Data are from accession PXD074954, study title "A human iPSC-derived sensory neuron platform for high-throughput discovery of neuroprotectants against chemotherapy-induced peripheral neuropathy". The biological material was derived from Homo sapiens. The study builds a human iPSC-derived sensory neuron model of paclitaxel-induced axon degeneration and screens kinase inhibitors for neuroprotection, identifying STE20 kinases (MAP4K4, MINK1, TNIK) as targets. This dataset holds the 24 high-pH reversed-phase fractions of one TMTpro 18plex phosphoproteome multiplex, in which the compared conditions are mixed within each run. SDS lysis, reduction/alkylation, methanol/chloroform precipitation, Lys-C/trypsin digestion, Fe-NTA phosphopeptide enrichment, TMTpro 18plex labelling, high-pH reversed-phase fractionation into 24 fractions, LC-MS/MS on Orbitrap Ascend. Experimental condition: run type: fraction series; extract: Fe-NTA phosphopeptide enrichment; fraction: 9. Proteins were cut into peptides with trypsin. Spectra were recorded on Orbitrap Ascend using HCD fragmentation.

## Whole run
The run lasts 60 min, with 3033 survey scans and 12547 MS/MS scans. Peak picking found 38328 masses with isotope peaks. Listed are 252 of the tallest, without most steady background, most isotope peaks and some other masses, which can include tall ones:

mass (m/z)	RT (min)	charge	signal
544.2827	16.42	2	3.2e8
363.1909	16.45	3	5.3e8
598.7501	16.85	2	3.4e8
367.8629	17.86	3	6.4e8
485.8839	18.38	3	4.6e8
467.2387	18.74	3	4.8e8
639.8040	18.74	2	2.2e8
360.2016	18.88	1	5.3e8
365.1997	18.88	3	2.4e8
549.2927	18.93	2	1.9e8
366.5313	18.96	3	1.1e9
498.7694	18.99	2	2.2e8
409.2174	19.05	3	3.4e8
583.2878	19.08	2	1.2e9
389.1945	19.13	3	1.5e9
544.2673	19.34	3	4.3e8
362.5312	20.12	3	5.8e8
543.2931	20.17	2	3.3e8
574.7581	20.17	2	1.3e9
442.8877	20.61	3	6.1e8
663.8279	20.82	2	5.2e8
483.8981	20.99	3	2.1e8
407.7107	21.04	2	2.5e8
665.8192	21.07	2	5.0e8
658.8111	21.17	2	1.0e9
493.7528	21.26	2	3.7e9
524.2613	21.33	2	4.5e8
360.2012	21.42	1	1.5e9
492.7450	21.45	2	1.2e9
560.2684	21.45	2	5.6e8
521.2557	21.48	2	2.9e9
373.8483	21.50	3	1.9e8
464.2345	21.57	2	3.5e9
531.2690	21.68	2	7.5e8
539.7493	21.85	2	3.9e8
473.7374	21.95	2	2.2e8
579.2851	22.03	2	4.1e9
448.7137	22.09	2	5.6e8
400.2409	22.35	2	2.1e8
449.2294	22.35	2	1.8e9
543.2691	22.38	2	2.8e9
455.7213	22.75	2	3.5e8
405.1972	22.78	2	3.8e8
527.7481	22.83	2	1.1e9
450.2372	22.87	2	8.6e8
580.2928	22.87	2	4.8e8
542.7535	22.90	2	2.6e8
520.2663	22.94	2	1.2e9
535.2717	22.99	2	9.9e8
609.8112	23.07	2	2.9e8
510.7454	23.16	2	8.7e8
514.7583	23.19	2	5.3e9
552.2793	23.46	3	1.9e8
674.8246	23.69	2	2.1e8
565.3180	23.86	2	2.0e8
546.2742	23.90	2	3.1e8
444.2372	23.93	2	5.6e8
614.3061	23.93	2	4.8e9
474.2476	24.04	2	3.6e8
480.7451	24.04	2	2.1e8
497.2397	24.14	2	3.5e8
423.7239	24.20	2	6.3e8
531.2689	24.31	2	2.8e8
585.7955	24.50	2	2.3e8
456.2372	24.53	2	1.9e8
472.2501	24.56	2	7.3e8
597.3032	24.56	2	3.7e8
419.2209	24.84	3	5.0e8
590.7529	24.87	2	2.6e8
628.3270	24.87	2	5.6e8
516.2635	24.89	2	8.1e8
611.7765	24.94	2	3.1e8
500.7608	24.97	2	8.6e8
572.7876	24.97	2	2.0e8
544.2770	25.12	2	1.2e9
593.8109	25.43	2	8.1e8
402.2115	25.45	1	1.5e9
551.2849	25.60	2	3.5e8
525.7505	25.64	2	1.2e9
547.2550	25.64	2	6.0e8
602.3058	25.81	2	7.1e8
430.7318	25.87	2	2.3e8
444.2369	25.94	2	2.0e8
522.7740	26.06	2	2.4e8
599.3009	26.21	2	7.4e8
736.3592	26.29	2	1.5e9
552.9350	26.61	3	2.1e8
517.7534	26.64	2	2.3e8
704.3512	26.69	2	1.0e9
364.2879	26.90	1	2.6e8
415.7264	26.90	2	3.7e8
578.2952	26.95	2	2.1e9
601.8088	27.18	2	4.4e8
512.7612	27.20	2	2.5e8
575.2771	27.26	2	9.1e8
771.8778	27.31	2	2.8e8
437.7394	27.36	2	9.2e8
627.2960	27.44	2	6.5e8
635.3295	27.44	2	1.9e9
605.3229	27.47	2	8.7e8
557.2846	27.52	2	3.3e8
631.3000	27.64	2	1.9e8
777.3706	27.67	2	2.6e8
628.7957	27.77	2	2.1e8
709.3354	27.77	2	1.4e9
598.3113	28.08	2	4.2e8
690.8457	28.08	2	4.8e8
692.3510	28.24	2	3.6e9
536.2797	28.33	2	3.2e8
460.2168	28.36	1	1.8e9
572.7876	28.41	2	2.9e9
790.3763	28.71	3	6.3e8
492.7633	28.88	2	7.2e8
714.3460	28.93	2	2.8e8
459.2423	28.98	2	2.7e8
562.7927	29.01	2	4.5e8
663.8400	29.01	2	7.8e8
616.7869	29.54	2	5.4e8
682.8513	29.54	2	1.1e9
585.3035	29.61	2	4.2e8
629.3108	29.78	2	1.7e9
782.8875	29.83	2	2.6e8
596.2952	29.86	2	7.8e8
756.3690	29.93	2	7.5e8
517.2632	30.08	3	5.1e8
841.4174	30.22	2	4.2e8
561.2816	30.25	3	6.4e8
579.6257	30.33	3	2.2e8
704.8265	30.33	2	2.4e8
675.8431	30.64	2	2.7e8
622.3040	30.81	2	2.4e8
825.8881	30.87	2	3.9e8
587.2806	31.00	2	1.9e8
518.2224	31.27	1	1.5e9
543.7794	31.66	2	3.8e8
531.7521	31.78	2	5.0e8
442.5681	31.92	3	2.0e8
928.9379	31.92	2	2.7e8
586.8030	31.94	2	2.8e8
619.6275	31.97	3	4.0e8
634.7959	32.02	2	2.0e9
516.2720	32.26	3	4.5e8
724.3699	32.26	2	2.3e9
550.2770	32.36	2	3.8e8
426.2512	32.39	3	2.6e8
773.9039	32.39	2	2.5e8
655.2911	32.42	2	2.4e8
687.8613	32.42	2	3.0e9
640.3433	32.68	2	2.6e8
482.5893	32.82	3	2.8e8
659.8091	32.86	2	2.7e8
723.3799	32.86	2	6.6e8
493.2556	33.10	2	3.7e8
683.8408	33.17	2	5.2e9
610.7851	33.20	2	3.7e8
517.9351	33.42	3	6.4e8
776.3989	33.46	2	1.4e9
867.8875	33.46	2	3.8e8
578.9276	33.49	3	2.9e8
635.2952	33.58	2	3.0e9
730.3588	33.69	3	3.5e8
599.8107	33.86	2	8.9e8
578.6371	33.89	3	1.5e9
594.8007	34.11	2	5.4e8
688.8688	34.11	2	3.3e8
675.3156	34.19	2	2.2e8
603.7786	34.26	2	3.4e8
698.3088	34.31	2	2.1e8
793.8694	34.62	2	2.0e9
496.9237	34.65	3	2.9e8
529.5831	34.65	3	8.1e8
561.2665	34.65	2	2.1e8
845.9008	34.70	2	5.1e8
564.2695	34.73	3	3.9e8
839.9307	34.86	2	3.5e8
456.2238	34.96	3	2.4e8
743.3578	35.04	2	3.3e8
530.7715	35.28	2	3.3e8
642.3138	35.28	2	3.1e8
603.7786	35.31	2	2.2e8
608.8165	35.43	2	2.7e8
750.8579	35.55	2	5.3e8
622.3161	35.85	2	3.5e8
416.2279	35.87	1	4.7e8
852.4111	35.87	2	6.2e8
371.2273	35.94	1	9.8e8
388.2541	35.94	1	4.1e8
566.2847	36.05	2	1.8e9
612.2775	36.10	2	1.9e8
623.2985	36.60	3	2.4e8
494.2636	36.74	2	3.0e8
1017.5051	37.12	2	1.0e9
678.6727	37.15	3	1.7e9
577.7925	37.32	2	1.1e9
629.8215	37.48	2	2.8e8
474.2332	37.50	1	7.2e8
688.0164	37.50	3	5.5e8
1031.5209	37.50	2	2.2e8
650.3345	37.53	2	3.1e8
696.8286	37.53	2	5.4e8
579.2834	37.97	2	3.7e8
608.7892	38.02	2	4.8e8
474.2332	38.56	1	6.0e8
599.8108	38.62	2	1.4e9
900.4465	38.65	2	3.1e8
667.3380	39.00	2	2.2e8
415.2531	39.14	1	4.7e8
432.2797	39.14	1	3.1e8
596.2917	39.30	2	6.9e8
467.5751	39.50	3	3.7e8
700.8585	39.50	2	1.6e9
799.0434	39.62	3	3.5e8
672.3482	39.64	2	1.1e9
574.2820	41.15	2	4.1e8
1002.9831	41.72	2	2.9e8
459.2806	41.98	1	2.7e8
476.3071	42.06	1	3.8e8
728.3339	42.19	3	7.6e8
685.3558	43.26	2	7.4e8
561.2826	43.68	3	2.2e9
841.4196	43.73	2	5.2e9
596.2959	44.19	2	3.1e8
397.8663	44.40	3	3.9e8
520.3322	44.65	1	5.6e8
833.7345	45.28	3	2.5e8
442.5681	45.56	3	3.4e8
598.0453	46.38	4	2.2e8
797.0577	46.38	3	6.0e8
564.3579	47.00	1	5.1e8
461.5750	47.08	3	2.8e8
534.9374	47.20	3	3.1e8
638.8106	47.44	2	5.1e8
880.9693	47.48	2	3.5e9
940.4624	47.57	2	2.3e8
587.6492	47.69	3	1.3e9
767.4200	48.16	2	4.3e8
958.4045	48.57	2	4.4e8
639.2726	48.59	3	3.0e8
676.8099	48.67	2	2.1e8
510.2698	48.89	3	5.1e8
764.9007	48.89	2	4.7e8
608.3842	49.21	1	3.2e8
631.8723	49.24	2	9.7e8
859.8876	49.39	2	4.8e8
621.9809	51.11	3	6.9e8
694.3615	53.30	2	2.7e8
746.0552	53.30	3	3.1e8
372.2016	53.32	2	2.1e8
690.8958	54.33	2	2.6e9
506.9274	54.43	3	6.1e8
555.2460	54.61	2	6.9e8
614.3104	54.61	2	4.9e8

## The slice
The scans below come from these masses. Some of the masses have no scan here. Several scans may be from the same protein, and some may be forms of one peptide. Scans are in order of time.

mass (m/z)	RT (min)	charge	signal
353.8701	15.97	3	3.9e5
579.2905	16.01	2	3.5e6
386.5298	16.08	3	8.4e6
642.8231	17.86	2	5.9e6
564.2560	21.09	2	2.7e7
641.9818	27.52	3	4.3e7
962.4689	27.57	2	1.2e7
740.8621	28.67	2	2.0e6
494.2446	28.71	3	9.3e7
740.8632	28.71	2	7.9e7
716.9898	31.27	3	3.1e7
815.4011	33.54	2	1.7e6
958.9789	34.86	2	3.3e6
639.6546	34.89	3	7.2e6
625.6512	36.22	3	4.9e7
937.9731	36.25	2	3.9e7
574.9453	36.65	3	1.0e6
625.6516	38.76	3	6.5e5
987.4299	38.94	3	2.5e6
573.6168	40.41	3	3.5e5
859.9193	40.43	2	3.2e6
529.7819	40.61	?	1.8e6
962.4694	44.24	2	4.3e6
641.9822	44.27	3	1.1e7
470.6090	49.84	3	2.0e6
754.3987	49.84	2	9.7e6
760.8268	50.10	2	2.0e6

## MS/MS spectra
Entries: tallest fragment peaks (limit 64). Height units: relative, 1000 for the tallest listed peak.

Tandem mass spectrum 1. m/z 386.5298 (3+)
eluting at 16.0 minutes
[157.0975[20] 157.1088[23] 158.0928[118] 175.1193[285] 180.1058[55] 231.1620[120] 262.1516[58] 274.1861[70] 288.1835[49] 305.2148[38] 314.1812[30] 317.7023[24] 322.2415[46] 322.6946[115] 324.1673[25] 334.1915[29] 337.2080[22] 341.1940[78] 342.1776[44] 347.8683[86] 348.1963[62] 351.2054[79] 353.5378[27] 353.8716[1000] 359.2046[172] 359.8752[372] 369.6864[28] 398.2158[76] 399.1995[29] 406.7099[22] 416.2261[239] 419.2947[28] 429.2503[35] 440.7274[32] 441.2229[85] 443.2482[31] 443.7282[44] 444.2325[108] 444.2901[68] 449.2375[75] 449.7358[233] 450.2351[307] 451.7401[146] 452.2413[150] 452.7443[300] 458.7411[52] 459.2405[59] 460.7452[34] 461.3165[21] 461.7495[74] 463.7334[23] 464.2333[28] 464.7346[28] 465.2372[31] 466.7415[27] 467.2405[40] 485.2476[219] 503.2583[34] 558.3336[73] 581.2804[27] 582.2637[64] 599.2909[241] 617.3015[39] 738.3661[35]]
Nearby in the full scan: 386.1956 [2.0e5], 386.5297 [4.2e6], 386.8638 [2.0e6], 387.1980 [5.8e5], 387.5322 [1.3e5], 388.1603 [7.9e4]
Candidate sequences:
- [TMTpro]-RNS[Phospho]GPSR	99%
Protein: Calcium homeostasis endoplasmic reticulum protein (CHERP, Q8IWX8)
Annotation:
175.1193 y1
262.1516 y2
359.2046 y3
180.1058 y3++
416.2261 y4
461.3165 b1
231.1620 b1++
288.1835 b2++
157.1088 y1-H2O
158.0928 y1-NH3
341.1940 y3-H2O
342.1776 y3-NH3
398.2158 y4-H2O
399.1995 y4-NH3
485.2476 y5-H3PO4
599.2909 y6-H3PO4
558.3336 b2-NH3
322.6946 b3-H3PO4++
351.2054 b4-H3PO4++
443.2482 b6-H3PO4++
353.8716 p-H3PO4+++
305.2148 tag ion

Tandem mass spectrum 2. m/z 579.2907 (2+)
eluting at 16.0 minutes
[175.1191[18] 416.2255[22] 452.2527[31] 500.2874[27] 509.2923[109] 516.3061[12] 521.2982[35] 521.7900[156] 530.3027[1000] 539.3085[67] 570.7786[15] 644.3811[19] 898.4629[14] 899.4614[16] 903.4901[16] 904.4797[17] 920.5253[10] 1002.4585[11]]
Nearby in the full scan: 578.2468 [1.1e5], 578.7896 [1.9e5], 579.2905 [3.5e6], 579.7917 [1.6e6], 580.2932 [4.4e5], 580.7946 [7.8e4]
Candidate sequences:
- [TMTpro]-RNS[Phospho]GPSR	90%
Protein: Calcium homeostasis endoplasmic reticulum protein (CHERP, Q8IWX8)
Annotation:
175.1191 y1
416.2255 y4
644.3811 b3-H3PO4
530.3027 p-H3PO4++
570.7786 p-NH3++

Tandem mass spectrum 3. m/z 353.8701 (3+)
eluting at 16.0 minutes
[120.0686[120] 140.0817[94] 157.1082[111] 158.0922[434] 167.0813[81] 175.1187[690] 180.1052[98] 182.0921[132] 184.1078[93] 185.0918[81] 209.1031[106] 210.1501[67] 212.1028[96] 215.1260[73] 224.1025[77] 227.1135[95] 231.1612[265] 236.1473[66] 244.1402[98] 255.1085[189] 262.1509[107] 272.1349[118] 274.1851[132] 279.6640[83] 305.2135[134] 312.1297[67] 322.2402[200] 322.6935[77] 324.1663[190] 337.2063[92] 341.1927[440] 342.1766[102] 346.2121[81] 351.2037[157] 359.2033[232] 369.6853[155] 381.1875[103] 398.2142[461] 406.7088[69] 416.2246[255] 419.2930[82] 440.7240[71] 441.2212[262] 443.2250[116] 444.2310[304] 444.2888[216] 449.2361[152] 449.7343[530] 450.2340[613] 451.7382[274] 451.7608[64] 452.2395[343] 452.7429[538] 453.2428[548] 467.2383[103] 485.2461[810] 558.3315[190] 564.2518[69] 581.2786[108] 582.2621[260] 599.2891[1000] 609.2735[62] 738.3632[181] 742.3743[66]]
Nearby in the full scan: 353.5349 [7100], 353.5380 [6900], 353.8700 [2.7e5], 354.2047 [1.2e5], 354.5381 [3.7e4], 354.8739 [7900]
Compared with scan 1, the neutral mass is about 97.98 Da lighter. Recurring here: scan 1's b1++, y1, y2, y3, y3++ and y4.
Candidate sequences:
- [TMTpro]-RNS[Dehydrated]GPSR	60%
- [TMTpro]-RNSGPS[Dehydrated]R	25%
Protein: Calcium homeostasis endoplasmic reticulum protein (CHERP, Q8IWX8)
Annotation, assuming the first:
175.1187 y1
262.1509 y2
359.2033 y3
180.1052 y3++
416.2246 y4
485.2461 y5
599.2891 y6
231.1612 b1++
322.6935 b3++
351.2037 b4++
157.1082 y1-H2O
158.0922 y1-NH3
244.1402 y2-H2O
341.1927 y3-H2O
342.1766 y3-NH3
398.2142 y4-H2O
467.2383 y5-H2O
581.2786 y6-H2O
582.2621 y6-NH3
558.3315 b2-NH3
167.0813 internal PS-H2O
185.0918 internal PS
224.1025 internal S[Dehydrated]GP
305.2135 tag ion

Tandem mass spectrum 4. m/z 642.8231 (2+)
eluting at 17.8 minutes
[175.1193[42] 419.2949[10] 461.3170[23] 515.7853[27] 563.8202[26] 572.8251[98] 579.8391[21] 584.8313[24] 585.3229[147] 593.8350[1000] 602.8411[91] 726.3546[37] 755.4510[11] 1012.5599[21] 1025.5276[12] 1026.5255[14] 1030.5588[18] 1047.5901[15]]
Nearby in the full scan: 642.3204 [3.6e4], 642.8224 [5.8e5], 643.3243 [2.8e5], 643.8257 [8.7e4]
Candidate sequences:
- [TMTpro]-RPQS[Phospho]QER	99%
Protein: Microtubule-associated protein 6 (MAP6, Q96JE9)
Annotation:
175.1193 y1
461.3170 b1
726.3546 y6-H3PO4
755.4510 b4-H3PO4
1012.5599 b6-H3PO4
593.8350 p-H3PO4++

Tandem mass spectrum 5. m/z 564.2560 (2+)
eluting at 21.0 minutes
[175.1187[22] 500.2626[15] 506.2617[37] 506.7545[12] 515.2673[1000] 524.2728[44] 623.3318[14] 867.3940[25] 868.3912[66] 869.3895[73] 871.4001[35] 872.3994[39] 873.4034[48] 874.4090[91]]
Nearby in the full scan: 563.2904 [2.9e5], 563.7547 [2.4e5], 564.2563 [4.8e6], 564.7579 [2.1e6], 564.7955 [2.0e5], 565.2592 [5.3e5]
Candidate sequences:
- [TMTpro]-SSGSYS[Phospho]R	20%
- [TMTpro]-SSGSY[Phospho]SR	10%
- other	70%
Protein: Calcium homeostasis endoplasmic reticulum protein (CHERP, Q8IWX8), if the peptide is right
Annotation, assuming the first:
175.1187 y1
623.3318 b4
515.2673 p-H3PO4++

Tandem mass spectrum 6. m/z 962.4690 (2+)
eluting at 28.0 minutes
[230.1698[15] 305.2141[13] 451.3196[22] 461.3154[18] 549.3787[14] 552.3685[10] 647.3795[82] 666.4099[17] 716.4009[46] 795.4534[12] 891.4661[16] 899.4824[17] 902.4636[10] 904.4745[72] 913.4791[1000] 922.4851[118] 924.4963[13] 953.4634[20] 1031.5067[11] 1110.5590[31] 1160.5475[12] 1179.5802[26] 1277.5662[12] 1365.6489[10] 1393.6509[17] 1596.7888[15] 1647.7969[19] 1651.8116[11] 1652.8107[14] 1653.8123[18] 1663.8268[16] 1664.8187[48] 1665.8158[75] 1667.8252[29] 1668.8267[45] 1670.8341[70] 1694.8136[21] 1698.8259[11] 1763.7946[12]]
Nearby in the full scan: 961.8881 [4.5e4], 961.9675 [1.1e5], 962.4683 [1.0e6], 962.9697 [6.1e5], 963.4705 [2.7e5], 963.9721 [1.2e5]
Candidate sequences:
- [TMTpro]-RADS[Phospho]GEEENTK[TMTpro]	99%
Protein: Protein PBDC1 (PBDC1, Q9BVG4)
Annotation:
451.3196 y1
552.3685 y2
666.4099 y3
795.4534 y4
924.4963 y5
1110.5590 y7
1277.5662 y8
461.3154 b1
647.3795 b3
1179.5802 y8-H3PO4
1365.6489 y10-H3PO4
716.4009 b4-H3PO4
902.4636 b6-H3PO4
1031.5067 b7-H3PO4
1160.5475 b8-H3PO4
913.4791 p-H3PO4++
953.4634 p-H2O++
305.2141 tag ion

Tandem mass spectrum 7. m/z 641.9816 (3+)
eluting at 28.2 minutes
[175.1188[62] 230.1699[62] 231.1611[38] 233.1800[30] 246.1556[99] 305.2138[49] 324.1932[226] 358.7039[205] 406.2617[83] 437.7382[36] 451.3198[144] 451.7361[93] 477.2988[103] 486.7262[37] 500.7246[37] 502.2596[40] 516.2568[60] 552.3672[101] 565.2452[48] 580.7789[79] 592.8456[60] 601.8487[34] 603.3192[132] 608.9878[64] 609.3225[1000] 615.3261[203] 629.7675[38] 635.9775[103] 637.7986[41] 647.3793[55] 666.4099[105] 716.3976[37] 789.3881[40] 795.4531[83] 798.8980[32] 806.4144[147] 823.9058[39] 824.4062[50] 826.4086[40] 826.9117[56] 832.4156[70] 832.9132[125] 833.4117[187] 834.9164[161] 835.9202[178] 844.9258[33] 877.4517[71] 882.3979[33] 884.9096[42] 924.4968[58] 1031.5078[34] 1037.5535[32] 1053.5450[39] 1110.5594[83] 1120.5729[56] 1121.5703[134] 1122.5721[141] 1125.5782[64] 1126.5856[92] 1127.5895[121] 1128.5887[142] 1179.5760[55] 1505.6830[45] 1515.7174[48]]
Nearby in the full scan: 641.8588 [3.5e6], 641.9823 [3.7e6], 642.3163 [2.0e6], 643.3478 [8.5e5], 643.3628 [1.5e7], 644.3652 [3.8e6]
Same neutral mass as scan 6, in a different charge state and at about the same time. Shared peaks include that scan's b3, y1, y2, y3, y4, y5 and y7.
Candidate sequences:
- [TMTpro]-RADS[Phospho]GEEENTK[TMTpro]	99%
Protein: Protein PBDC1 (PBDC1, Q9BVG4)
Annotation:
451.3198 y1
552.3672 y2
666.4099 y3
795.4531 y4
924.4968 y5
1053.5450 y6
1110.5594 y7
231.1611 b1++
647.3793 b3
324.1932 b3++
500.7246 b6++
565.2452 b7++
629.7675 b8++
1179.5760 y8-H3PO4
716.3976 b4-H3PO4
358.7039 b4-H3PO4++
451.7361 b6-H3PO4++
1031.5078 b7-H3PO4
516.2568 b7-H3PO4++
580.7789 b8-H3PO4++
637.7986 b9-H3PO4++
609.3225 p-H3PO4+++
635.9775 p-H2O+++
305.2138 tag ion

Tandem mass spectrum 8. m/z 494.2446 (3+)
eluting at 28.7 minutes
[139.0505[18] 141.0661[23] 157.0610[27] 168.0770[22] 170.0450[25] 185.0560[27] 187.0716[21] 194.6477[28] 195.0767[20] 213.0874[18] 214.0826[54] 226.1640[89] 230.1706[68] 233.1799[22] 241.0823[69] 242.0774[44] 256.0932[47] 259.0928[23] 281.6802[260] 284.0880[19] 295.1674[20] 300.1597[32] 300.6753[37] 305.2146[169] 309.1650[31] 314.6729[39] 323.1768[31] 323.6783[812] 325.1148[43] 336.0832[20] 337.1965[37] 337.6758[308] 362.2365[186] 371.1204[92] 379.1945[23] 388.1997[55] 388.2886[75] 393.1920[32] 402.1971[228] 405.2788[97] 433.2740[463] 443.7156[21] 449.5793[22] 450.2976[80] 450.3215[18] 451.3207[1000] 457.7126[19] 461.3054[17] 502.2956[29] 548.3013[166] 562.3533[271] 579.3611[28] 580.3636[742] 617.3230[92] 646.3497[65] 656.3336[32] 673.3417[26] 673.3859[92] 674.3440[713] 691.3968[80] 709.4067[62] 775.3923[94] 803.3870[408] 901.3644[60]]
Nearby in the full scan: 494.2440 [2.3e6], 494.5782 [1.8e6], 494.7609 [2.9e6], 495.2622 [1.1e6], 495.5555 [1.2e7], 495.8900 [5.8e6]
Candidate sequences:
- [TMTpro]-GADS[Phospho]GEEK[TMTpro]	99%
Protein: Protein PBDC1 (PBDC1, Q9BVG4)
Annotation:
451.3207 y1
226.1640 y1++
580.3636 y2
709.4067 y3
362.2365 b1
433.2740 b2
548.3013 b3
901.3644 b6
562.3533 y2-H2O
281.6802 y2-H2O++
691.3968 y3-H2O
617.3230 b4-H3PO4
674.3440 b5-H3PO4
803.3870 b6-H3PO4
405.2788 a2
187.0716 internal AD
241.0823 internal EE-H2O
259.0928 internal EE
305.2146 tag ion

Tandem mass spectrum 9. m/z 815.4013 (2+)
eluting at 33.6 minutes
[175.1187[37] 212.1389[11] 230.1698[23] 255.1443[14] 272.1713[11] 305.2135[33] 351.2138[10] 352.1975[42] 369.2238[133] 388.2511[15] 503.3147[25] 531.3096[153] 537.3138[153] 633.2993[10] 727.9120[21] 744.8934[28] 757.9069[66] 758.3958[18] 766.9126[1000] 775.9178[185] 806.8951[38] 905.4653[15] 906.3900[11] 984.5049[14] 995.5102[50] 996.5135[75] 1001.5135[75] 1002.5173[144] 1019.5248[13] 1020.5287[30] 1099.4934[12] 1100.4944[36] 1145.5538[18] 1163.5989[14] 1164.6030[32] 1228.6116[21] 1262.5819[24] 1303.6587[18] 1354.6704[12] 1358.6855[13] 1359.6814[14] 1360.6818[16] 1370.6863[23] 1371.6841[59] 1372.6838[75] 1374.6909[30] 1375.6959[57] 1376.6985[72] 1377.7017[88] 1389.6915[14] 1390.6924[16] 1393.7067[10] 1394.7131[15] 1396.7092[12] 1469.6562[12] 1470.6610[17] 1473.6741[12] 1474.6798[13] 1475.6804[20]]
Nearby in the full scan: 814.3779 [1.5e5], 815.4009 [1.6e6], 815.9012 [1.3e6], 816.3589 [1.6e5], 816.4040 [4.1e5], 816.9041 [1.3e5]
Candidate sequences:
- [TMTpro]-PEPPGSGS[Phospho]PAPPR	75%
- [TMTpro]-PEPPGS[Phospho]GSPAPPR	10%
Protein: G patch domain-containing protein 8 (GPATCH8, Q9UKJ3)
Annotation, assuming the first:
175.1187 y1
272.1713 y2
369.2238 y3
537.3138 y5
1099.4934 y11
531.3096 b2
255.1443 y2-NH3
351.2138 y3-H2O
352.1975 y3-NH3
1001.5135 y11-H3PO4
995.5102 b8-H3PO4
1163.5989 b10-H3PO4
503.3147 a2
806.8951 p-NH3++
305.2135 tag ion

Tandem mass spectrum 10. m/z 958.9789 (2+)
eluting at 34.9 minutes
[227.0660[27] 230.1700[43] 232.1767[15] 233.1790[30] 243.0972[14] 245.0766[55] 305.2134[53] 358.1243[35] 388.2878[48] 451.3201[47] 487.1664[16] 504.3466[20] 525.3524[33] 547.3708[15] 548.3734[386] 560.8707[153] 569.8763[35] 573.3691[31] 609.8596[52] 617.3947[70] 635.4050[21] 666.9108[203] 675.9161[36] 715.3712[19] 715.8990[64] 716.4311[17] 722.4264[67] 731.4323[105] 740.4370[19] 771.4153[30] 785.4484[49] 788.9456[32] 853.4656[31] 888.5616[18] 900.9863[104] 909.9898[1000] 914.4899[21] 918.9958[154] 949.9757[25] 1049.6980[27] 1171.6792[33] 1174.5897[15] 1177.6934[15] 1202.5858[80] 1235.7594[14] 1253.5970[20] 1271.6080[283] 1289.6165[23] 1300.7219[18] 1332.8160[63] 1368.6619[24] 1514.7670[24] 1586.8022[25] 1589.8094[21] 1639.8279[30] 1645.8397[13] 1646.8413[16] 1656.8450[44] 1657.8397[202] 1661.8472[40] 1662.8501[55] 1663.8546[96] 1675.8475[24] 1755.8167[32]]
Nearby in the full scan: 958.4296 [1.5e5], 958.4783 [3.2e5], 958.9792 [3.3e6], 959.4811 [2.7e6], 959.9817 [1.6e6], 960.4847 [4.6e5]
Candidate sequences:
- [Acetyl]-AEDEPDAK[TMTpro]S[Phospho]PK[TMTpro]	99%
Protein: DNA-binding protein RFX5 (RFX5, P48382)
Annotation:
451.3201 y1
548.3734 y2
715.3712 y3
609.8596 y5++
715.8990 y7++
243.0972 b2
358.1243 b3
487.1664 b4
1202.5858 b8
617.3947 y3-H3PO4
1049.6980 y4-H3PO4
560.8707 y5-H3PO4++
1235.7594 y6-H3PO4
1332.8160 y7-H3PO4
666.9108 y7-H3PO4++
731.4323 y8-H3PO4++
771.4153 y8-H2O++
1656.8450 y9-H2O
1657.8397 y9-NH3
788.9456 y9-H3PO4++
853.4656 y10-H3PO4++
1271.6080 b9-H3PO4
1368.6619 b10-H3PO4
1174.5897 a8
909.9898 p-H3PO4++
949.9757 p-H2O++
227.0660 internal ED-H2O
245.0766 internal ED
504.3466 internal AK[TMTpro]
716.4311 internal PDAK[TMTpro]
305.2134 tag ion

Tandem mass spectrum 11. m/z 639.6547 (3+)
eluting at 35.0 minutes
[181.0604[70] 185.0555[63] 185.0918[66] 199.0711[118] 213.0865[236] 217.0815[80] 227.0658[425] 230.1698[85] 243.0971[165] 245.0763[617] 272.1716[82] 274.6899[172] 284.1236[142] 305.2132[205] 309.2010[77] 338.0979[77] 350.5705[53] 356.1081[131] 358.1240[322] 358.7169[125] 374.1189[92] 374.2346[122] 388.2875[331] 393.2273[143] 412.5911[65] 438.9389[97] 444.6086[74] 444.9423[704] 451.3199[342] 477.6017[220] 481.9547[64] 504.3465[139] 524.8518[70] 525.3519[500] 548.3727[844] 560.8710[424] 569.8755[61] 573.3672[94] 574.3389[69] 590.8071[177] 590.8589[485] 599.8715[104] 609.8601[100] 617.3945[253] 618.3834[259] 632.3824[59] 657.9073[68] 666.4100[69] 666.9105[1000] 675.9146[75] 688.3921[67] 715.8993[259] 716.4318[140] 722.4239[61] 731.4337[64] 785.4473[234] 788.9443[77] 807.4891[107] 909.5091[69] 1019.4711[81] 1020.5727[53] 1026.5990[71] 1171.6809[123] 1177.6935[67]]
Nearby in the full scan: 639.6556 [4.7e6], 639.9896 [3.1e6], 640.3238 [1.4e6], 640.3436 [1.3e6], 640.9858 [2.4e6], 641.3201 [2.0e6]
Same neutral mass as scan 10, at another charge and at about the same time. The peaks in common include scan 10's b2, b3, y1, y2, y5++ and y7++.
Candidate sequences:
- [Acetyl]-AEDEPDAK[TMTpro]S[Phospho]PK[TMTpro]	99%
Protein: DNA-binding protein RFX5 (RFX5, P48382)
Annotation:
451.3199 y1
548.3727 y2
274.6899 y2++
574.3389 y4++
609.8601 y5++
715.8993 y7++
243.0971 b2
358.1240 b3
617.3945 y3-H3PO4
309.2010 y3-H3PO4++
525.3519 y4-H3PO4++
560.8710 y5-H3PO4++
618.3834 y6-H3PO4++
666.9105 y7-H3PO4++
731.4337 y8-H3PO4++
788.9443 y9-H3PO4++
185.0918 internal PD-CO
213.0865 internal PD
217.0815 internal ED-CO
227.0658 internal ED-H2O
245.0763 internal ED
284.1236 internal PDA
356.1081 internal EDE-H2O
374.1189 internal EDE
504.3465 internal AK[TMTpro]
305.2132 tag ion

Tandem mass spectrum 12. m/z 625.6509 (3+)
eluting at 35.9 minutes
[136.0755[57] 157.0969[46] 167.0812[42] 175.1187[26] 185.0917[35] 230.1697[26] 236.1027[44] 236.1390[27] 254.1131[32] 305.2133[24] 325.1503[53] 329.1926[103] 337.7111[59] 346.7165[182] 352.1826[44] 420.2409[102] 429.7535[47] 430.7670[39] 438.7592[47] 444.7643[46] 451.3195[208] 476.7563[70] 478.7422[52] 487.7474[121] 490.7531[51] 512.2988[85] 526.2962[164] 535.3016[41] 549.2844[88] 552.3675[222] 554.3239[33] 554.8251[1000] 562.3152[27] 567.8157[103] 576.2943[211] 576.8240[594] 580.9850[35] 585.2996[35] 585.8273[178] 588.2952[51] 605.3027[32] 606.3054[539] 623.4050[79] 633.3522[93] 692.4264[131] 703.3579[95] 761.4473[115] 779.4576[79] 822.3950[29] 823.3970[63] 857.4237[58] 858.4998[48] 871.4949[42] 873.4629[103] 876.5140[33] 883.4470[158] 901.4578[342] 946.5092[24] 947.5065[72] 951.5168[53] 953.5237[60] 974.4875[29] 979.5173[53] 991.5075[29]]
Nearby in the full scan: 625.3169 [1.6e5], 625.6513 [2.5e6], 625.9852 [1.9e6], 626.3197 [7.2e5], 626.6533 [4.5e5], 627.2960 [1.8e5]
Candidate sequences:
- [TMTpro]-DEGPPTPSS[Phospho]ATK[TMTpro]	90%
- [TMTpro]-DEGPPTPS[Phospho]SATK[TMTpro]	5%
Protein: Oxysterol-binding protein-related protein 5 (OSBPL5, Q9H0X9)
Annotation, assuming the first:
451.3195 y1
552.3675 y2
623.4050 y3
974.4875 y6
487.7474 y6++
420.2409 b1
549.2844 b2
606.3054 b3
703.3579 b4
901.4578 b6
692.4264 y4-H3PO4
346.7165 y4-H3PO4++
779.4576 y5-H3PO4
876.5140 y6-H3PO4
438.7592 y6-H3PO4++
478.7422 y6-H2O++
588.2952 b3-H2O
883.4470 b6-H2O
873.4629 a6
305.2133 tag ion

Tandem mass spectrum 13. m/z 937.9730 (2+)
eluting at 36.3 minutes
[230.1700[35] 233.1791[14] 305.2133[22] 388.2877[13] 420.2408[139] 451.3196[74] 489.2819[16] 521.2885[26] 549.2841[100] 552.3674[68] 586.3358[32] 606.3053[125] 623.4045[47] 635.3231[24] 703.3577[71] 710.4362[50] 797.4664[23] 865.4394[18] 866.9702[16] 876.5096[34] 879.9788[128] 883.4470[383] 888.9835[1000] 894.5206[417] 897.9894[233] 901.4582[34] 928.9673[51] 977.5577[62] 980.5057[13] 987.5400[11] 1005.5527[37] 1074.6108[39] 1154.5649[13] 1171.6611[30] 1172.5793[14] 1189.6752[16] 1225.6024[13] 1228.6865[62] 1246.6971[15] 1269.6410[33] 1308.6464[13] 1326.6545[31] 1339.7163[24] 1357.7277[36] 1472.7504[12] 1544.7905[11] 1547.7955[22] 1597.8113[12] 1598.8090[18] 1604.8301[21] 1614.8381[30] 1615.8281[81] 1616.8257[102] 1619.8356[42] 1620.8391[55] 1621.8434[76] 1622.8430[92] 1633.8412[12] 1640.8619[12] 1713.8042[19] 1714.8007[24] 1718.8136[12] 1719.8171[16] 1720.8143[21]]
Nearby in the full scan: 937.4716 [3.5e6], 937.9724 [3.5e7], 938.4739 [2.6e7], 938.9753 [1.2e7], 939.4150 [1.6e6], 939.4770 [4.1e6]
Same neutral mass as scan 12, at another charge and at about the same time. A modification may sit on another residue here, which would move the fragments between the two sites. The peaks in common include scan 12's b1, b2, b3, b4, y1, y2 and y3.
Candidate sequences:
- [TMTpro]-DEGPPT[Phospho]PSSATK[TMTpro]	99%
Protein: Oxysterol-binding protein-related protein 5 (OSBPL5, Q9H0X9)
Annotation:
451.3196 y1
552.3674 y2
623.4045 y3
710.4362 y4
797.4664 y5
894.5206 y6
1172.5793 y8
1269.6410 y9
635.3231 y9++
1326.6545 y10
420.2408 b1
549.2841 b2
606.3053 b3
703.3577 b4
876.5096 y6-H2O
977.5577 y7-H3PO4
489.2819 y7-H3PO4++
1074.6108 y8-H3PO4
1171.6611 y9-H3PO4
586.3358 y9-H3PO4++
1228.6865 y10-H3PO4
1308.6464 y10-H2O
1357.7277 y11-H3PO4
883.4470 b6-H3PO4
980.5057 b7-H3PO4
1154.5649 b9-H3PO4
1225.6024 b10-H3PO4
521.2885 a2
888.9835 p-H3PO4++
928.9673 p-H2O++
305.2133 tag ion

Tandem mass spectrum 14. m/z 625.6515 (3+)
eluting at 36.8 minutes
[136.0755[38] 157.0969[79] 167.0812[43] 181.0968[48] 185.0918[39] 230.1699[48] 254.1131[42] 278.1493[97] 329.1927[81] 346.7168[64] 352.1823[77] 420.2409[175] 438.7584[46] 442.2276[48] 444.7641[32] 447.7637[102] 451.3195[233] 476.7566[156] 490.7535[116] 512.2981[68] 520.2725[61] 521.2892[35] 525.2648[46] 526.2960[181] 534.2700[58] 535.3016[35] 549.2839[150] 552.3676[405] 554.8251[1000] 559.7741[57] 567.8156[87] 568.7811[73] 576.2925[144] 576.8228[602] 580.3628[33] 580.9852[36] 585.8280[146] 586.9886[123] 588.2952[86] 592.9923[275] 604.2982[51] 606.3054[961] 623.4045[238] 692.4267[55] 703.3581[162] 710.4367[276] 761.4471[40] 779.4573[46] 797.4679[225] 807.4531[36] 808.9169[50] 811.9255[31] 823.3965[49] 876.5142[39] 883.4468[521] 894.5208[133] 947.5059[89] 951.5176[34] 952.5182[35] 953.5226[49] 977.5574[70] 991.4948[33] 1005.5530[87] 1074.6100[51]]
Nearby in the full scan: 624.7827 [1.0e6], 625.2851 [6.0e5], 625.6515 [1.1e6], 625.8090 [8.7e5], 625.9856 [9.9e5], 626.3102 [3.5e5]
The same neutral mass as scan 13, at another charge. The peaks in common include that scan's b3, b4, y1, y2, y3, y4, y5 and y6.
Candidate sequences:
- [TMTpro]-DEGPPT[Phospho]PSSATK[TMTpro]	99%
Protein: Oxysterol-binding protein-related protein 5 (OSBPL5, Q9H0X9)
Annotation:
451.3195 y1
552.3676 y2
623.4045 y3
710.4367 y4
797.4679 y5
894.5208 y6
447.7637 y6++
420.2409 b1
549.2839 b2
606.3054 b3
703.3581 b4
692.4267 y4-H2O
346.7168 y4-H2O++
779.4573 y5-H2O
876.5142 y6-H2O
438.7584 y6-H2O++
977.5574 y7-H3PO4
1074.6100 y8-H3PO4
588.2952 b3-H2O
883.4468 b6-H3PO4
521.2892 a2
592.9923 p-H3PO4+++
157.0969 internal PS-CO
167.0812 internal PS-H2O
185.0918 internal PS

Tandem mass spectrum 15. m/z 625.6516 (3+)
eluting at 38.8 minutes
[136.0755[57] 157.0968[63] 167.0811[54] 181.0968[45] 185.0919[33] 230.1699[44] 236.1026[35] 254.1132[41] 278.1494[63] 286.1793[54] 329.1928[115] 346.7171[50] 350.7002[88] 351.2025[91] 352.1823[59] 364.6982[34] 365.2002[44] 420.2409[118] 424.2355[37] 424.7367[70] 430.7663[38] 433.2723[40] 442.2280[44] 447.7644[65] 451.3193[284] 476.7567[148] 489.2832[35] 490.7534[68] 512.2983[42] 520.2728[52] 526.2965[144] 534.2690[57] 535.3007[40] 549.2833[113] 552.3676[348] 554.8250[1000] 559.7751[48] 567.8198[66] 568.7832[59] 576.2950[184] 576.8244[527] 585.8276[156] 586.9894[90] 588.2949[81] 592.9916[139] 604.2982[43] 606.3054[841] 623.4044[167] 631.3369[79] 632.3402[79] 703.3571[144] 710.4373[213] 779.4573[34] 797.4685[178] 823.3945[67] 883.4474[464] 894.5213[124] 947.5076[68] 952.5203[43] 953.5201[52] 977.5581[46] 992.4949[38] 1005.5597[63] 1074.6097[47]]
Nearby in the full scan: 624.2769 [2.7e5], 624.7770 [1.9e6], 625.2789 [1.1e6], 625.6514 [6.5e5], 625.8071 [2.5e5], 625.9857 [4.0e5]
The same precursor as scan 14, but 2 min later. Shared peaks include that scan's b4, y1, y2, y3, y4, y5, y6 and y6++.
Candidate sequences:
- [TMTpro]-DEGPPT[Phospho]PSSATK[TMTpro]	99%
Protein: Oxysterol-binding protein-related protein 5 (OSBPL5, Q9H0X9)
Annotation:
451.3193 y1
552.3676 y2
623.4044 y3
710.4373 y4
797.4685 y5
894.5213 y6
447.7644 y6++
420.2409 b1
549.2833 b2
606.3054 b3
703.3571 b4
346.7171 y4-H2O++
779.4573 y5-H2O
977.5581 y7-H3PO4
489.2832 y7-H3PO4++
1074.6097 y8-H3PO4
588.2949 b3-H2O
883.4474 b6-H3PO4
592.9916 p-H3PO4+++
157.0968 internal PS-CO
167.0811 internal PS-H2O
185.0919 internal PS

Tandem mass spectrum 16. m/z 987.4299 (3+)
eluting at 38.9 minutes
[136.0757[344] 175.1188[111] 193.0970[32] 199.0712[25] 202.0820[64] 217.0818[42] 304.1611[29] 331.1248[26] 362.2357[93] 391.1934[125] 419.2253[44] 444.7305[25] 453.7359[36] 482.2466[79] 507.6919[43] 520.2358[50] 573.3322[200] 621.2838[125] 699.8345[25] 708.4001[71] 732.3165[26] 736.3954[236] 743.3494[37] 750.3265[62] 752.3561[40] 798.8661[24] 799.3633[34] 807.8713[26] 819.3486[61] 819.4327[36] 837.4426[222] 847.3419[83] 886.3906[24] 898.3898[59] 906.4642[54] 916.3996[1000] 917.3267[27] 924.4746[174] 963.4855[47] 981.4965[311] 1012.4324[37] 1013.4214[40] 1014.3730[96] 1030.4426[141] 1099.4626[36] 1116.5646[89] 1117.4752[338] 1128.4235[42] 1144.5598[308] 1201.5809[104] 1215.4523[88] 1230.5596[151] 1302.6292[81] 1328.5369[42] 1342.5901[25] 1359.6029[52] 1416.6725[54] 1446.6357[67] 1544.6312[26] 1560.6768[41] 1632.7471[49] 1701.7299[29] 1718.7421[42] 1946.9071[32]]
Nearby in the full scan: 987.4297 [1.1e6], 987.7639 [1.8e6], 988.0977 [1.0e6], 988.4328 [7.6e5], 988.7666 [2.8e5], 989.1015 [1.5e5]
Candidate sequences:
- [TMTpro]-GPNYTSGYGTNSELSNPS[Phospho]ETESER	99%
Protein: RNA-binding protein FXR1 (FXR1, P51114)
Annotation:
175.1188 y1
304.1611 y2
391.1934 y3
520.2358 y4
621.2838 y5
750.3265 y6
917.3267 y7
1014.3730 y8
507.6919 y8++
1128.4235 y9
1215.4523 y10
1328.5369 y11
362.2357 b1
573.3322 b3
736.3954 b4
837.4426 b5
924.4746 b6
981.4965 b7
1144.5598 b8
1201.5809 b9
1302.6292 b10
1416.6725 b11
1632.7471 b13
1946.9071 b16
732.3165 y6-H2O
819.3486 y7-H3PO4
916.3996 y8-H3PO4
1030.4426 y9-H3PO4
1117.4752 y10-H3PO4
1230.5596 y11-H3PO4
1359.6029 y12-H3PO4
1446.6357 y13-H3PO4
1560.6768 y14-H3PO4
1718.7421 y16-H3PO4
819.4327 b5-H2O
906.4642 b6-H2O
963.4855 b7-H2O
708.4001 a4
1116.5646 a8
199.0712 internal SE-H2O
202.0820 internal NS
217.0818 internal SE
331.1248 internal NSE
136.0757 Imm-Y

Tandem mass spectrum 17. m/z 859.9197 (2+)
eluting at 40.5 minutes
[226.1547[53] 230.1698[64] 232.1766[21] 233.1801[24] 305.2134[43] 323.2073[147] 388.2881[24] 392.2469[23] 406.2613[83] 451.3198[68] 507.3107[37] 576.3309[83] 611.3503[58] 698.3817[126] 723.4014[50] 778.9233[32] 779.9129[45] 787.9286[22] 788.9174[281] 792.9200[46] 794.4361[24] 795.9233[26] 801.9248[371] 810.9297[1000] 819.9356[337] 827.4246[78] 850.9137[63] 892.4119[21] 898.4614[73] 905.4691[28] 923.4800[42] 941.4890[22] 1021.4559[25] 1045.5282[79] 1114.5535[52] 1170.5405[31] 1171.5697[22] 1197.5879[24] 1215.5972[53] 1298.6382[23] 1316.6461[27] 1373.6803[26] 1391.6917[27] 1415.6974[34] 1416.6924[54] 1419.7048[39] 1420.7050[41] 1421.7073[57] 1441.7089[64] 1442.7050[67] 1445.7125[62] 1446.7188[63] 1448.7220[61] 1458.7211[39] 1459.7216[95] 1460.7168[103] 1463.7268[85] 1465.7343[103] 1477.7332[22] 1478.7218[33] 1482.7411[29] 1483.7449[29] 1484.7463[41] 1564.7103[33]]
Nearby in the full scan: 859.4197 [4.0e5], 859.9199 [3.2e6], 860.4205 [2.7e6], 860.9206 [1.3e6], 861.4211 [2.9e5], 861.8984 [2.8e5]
Candidate sequences:
- [TMTpro]-TTS[Phospho]FAESC[Carbamidomethyl]K[TMTpro]	99%
Protein: Glycogen synthase kinase-3 beta (GSK3B, P49841)
Annotation:
451.3198 y1
611.3503 y2
698.3817 y3
827.4246 y4
898.4614 y5
1045.5282 y6
406.2613 b1
507.3107 b2
892.4119 b5
1021.4559 b6
1114.5535 y7-H3PO4
1215.5972 y8-H3PO4
576.3309 b3-H3PO4
723.4014 b4-H3PO4
794.4361 b5-H3PO4
923.4800 b6-H3PO4
1170.5405 b8-H3PO4
810.9297 p-H3PO4++
850.9137 p-H2O++
305.2134 tag ion

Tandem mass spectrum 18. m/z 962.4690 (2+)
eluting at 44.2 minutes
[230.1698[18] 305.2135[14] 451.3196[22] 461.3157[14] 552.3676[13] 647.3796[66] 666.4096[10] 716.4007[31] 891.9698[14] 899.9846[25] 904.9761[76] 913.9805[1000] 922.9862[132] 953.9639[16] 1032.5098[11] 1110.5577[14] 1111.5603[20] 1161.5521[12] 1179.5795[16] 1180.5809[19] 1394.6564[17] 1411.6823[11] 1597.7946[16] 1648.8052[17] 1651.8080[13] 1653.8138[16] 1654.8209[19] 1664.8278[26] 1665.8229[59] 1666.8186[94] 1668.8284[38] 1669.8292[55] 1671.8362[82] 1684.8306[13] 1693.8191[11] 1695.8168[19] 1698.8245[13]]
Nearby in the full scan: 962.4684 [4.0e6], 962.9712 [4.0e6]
The same precursor as scan 6, but 16 min later. Shared peaks include that scan's b1, b3, y1, y2, y3 and y7.
Candidate sequences:
- [TMTpro]-RADS[Phospho]GEEENTK[TMTpro]	90%
Protein: Protein PBDC1 (PBDC1, Q9BVG4)
Annotation:
451.3196 y1
552.3676 y2
666.4096 y3
1110.5577 y7
461.3157 b1
647.3796 b3
1179.5795 y8-H3PO4
716.4007 b4-H3PO4
953.9639 p-NH3++
305.2135 tag ion
1111.5603 y7 13C
1180.5809 y8-H3PO4 13C

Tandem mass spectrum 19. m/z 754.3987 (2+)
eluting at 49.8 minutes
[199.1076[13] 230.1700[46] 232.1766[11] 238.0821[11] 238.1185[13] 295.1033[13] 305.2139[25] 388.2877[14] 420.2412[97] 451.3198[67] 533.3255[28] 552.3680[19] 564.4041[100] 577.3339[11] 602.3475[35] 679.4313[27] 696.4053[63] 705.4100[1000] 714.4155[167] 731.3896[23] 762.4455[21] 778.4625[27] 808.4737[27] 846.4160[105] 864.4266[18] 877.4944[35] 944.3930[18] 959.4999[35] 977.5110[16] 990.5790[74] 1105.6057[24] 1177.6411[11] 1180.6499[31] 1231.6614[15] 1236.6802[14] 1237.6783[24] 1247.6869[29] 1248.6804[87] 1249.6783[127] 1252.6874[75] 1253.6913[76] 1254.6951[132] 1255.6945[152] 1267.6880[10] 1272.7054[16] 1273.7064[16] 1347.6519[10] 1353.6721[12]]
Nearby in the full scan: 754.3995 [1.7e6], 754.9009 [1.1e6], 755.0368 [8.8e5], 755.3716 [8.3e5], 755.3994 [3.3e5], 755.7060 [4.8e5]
Candidate sequences:
- [TMTpro]-DIS[Phospho]EDLK[TMTpro]	50%
- [TMTpro]-DIS[Phospho]EDIK[TMTpro]	50%
Protein: Transmembrane protein 245 (TMEM245, Q9H330) (or a close relative)
Annotation, assuming the first:
451.3198 y1
564.4041 y2
679.4313 y3
808.4737 y4
420.2412 b1
533.3255 b2
944.3930 b5
877.4944 y5-H3PO4
990.5790 y6-H3PO4
602.3475 b3-H3PO4
731.3896 b4-H3PO4
846.4160 b5-H3PO4
959.4999 b6-H3PO4
705.4100 p-H3PO4++
305.2139 tag ion

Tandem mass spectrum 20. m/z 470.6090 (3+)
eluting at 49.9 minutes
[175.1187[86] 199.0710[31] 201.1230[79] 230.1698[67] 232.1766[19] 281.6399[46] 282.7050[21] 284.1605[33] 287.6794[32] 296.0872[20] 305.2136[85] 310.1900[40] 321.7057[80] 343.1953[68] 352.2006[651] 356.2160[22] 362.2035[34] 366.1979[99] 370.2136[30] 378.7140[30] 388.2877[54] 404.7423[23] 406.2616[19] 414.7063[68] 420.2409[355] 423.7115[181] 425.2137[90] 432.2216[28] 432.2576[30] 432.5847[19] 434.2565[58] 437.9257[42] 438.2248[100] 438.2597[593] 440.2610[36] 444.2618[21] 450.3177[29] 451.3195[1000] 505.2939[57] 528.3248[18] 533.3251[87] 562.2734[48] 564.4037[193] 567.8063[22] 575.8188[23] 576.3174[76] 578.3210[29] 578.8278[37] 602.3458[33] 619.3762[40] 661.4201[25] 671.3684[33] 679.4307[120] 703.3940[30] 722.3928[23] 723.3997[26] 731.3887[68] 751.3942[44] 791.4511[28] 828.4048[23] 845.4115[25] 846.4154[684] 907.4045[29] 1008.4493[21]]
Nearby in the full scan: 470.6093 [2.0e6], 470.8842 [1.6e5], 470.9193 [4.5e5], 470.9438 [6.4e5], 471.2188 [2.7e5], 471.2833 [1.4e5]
Candidate sequences:
- [TMTpro]-DIS[Dehydrated]EDLK[TMTpro]	45%
- [TMTpro]-DIS[Dehydrated]EDIK[TMTpro]	45%
Protein: Transmembrane protein 245 (TMEM245, Q9H330) (or a close relative)
Annotation, assuming the first:
451.3195 y1
564.4037 y2
282.7050 y2++
679.4307 y3
404.7423 y4++
420.2409 b1
533.3251 b2
602.3458 b3
731.3887 b4
846.4154 b5
661.4201 y3-H2O
791.4511 y4-NH3
828.4048 b5-H2O
703.3940 a4
199.0710 internal S[Dehydrated]E
305.2136 tag ion

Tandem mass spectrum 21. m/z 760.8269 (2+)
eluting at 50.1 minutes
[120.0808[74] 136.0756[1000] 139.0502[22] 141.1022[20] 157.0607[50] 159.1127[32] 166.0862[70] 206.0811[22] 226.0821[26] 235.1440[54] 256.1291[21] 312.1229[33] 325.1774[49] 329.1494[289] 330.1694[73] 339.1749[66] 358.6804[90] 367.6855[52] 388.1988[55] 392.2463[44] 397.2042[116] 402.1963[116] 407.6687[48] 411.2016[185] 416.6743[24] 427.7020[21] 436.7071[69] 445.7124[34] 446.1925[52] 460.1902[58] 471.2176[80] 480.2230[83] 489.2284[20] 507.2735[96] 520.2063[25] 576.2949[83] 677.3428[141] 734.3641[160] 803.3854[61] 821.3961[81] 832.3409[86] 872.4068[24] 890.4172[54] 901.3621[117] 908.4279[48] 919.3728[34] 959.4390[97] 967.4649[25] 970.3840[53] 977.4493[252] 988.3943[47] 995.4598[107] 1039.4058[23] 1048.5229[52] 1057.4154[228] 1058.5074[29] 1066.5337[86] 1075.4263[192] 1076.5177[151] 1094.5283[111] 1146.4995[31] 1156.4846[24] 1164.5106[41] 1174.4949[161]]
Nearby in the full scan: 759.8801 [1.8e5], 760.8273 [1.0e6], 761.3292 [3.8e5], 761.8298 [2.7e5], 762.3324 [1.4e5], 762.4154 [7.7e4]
Candidate sequences:
- [TMTpro]-SDS[Phospho]TGSSSVYF	95%
Protein: Regulator of microtubule dynamics protein 3 (RMDN3, Q96TC7)
Annotation:
166.0862 y1
329.1494 y2
392.2463 b1
507.2735 b2
832.3409 b5
919.3728 b6
576.2949 b3-H3PO4
677.3428 b4-H3PO4
734.3641 b5-H3PO4
821.3961 b6-H3PO4
901.3621 b6-H2O
908.4279 b7-H3PO4
988.3943 b7-H2O
995.4598 b8-H3PO4
1075.4263 b8-H2O
1094.5283 b9-H3PO4
1174.4949 b9-H2O
120.0808 Imm-F
136.0756 Imm-Y

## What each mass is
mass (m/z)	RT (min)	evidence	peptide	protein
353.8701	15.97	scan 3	[TMTpro]-RNS[Dehydrated]GPSR (site uncertain)	CHERP
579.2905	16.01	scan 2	[TMTpro]-RNS[Phospho]GPSR	CHERP
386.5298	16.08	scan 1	[TMTpro]-RNS[Phospho]GPSR	CHERP
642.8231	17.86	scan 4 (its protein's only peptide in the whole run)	[TMTpro]-RPQS[Phospho]QER	MAP6 (rests on one peptide)
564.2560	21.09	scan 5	[TMTpro]-SSGSYS[Phospho]R (only a guess)	CHERP, if the peptide is right
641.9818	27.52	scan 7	[TMTpro]-RADS[Phospho]GEEENTK[TMTpro]	PBDC1
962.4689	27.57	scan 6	[TMTpro]-RADS[Phospho]GEEENTK[TMTpro]	PBDC1
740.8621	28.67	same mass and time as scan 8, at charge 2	[TMTpro]-GADS[Phospho]GEEK[TMTpro]	PBDC1
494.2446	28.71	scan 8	[TMTpro]-GADS[Phospho]GEEK[TMTpro]	PBDC1
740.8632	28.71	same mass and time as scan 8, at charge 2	[TMTpro]-GADS[Phospho]GEEK[TMTpro]	PBDC1
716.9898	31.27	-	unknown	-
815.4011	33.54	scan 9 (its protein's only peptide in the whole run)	[TMTpro]-PEPPGSGS[Phospho]PAPPR (site uncertain)	GPATCH8 (rests on one peptide)
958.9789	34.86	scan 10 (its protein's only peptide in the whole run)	[Acetyl]-AEDEPDAK[TMTpro]S[Phospho]PK[TMTpro]	RFX5 (rests on one peptide)
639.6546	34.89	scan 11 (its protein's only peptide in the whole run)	[Acetyl]-AEDEPDAK[TMTpro]S[Phospho]PK[TMTpro]	RFX5 (rests on one peptide)
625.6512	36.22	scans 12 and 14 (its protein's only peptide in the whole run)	[TMTpro]-DEGPPT[Phospho]PSSATK[TMTpro]	OSBPL5 (rests on one peptide)
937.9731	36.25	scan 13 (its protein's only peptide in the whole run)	[TMTpro]-DEGPPT[Phospho]PSSATK[TMTpro]	OSBPL5 (rests on one peptide)
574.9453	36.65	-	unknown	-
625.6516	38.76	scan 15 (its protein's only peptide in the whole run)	[TMTpro]-DEGPPT[Phospho]PSSATK[TMTpro]	OSBPL5 (rests on one peptide)
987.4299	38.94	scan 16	[TMTpro]-GPNYTSGYGTNSELSNPS[Phospho]ETESER	FXR1
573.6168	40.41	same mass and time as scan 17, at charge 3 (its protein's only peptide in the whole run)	[TMTpro]-TTS[Phospho]FAESC[Carbamidomethyl]K[TMTpro]	GSK3B (rests on one peptide)
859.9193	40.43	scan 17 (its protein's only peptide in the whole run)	[TMTpro]-TTS[Phospho]FAESC[Carbamidomethyl]K[TMTpro]	GSK3B (rests on one peptide)
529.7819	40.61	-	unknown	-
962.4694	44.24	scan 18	[TMTpro]-RADS[Phospho]GEEENTK[TMTpro]	PBDC1
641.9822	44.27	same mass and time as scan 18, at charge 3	[TMTpro]-RADS[Phospho]GEEENTK[TMTpro]	PBDC1
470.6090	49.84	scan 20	[TMTpro]-DIS[Dehydrated]EDLK[TMTpro] (I or L uncertain)	TMEM245 (or a close relative)
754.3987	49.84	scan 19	[TMTpro]-DIS[Phospho]EDLK[TMTpro] (I or L uncertain)	TMEM245 (or a close relative)
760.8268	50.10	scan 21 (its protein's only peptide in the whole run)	[TMTpro]-SDS[Phospho]TGSSSVYF	RMDN3 (rests on one peptide)

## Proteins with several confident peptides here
- Scans 6, 7, 8 and 18: 2 peptides of Protein PBDC1 (PBDC1, Q9BVG4). These scans cover residues 178-188 and 194-201 of its 233 residues.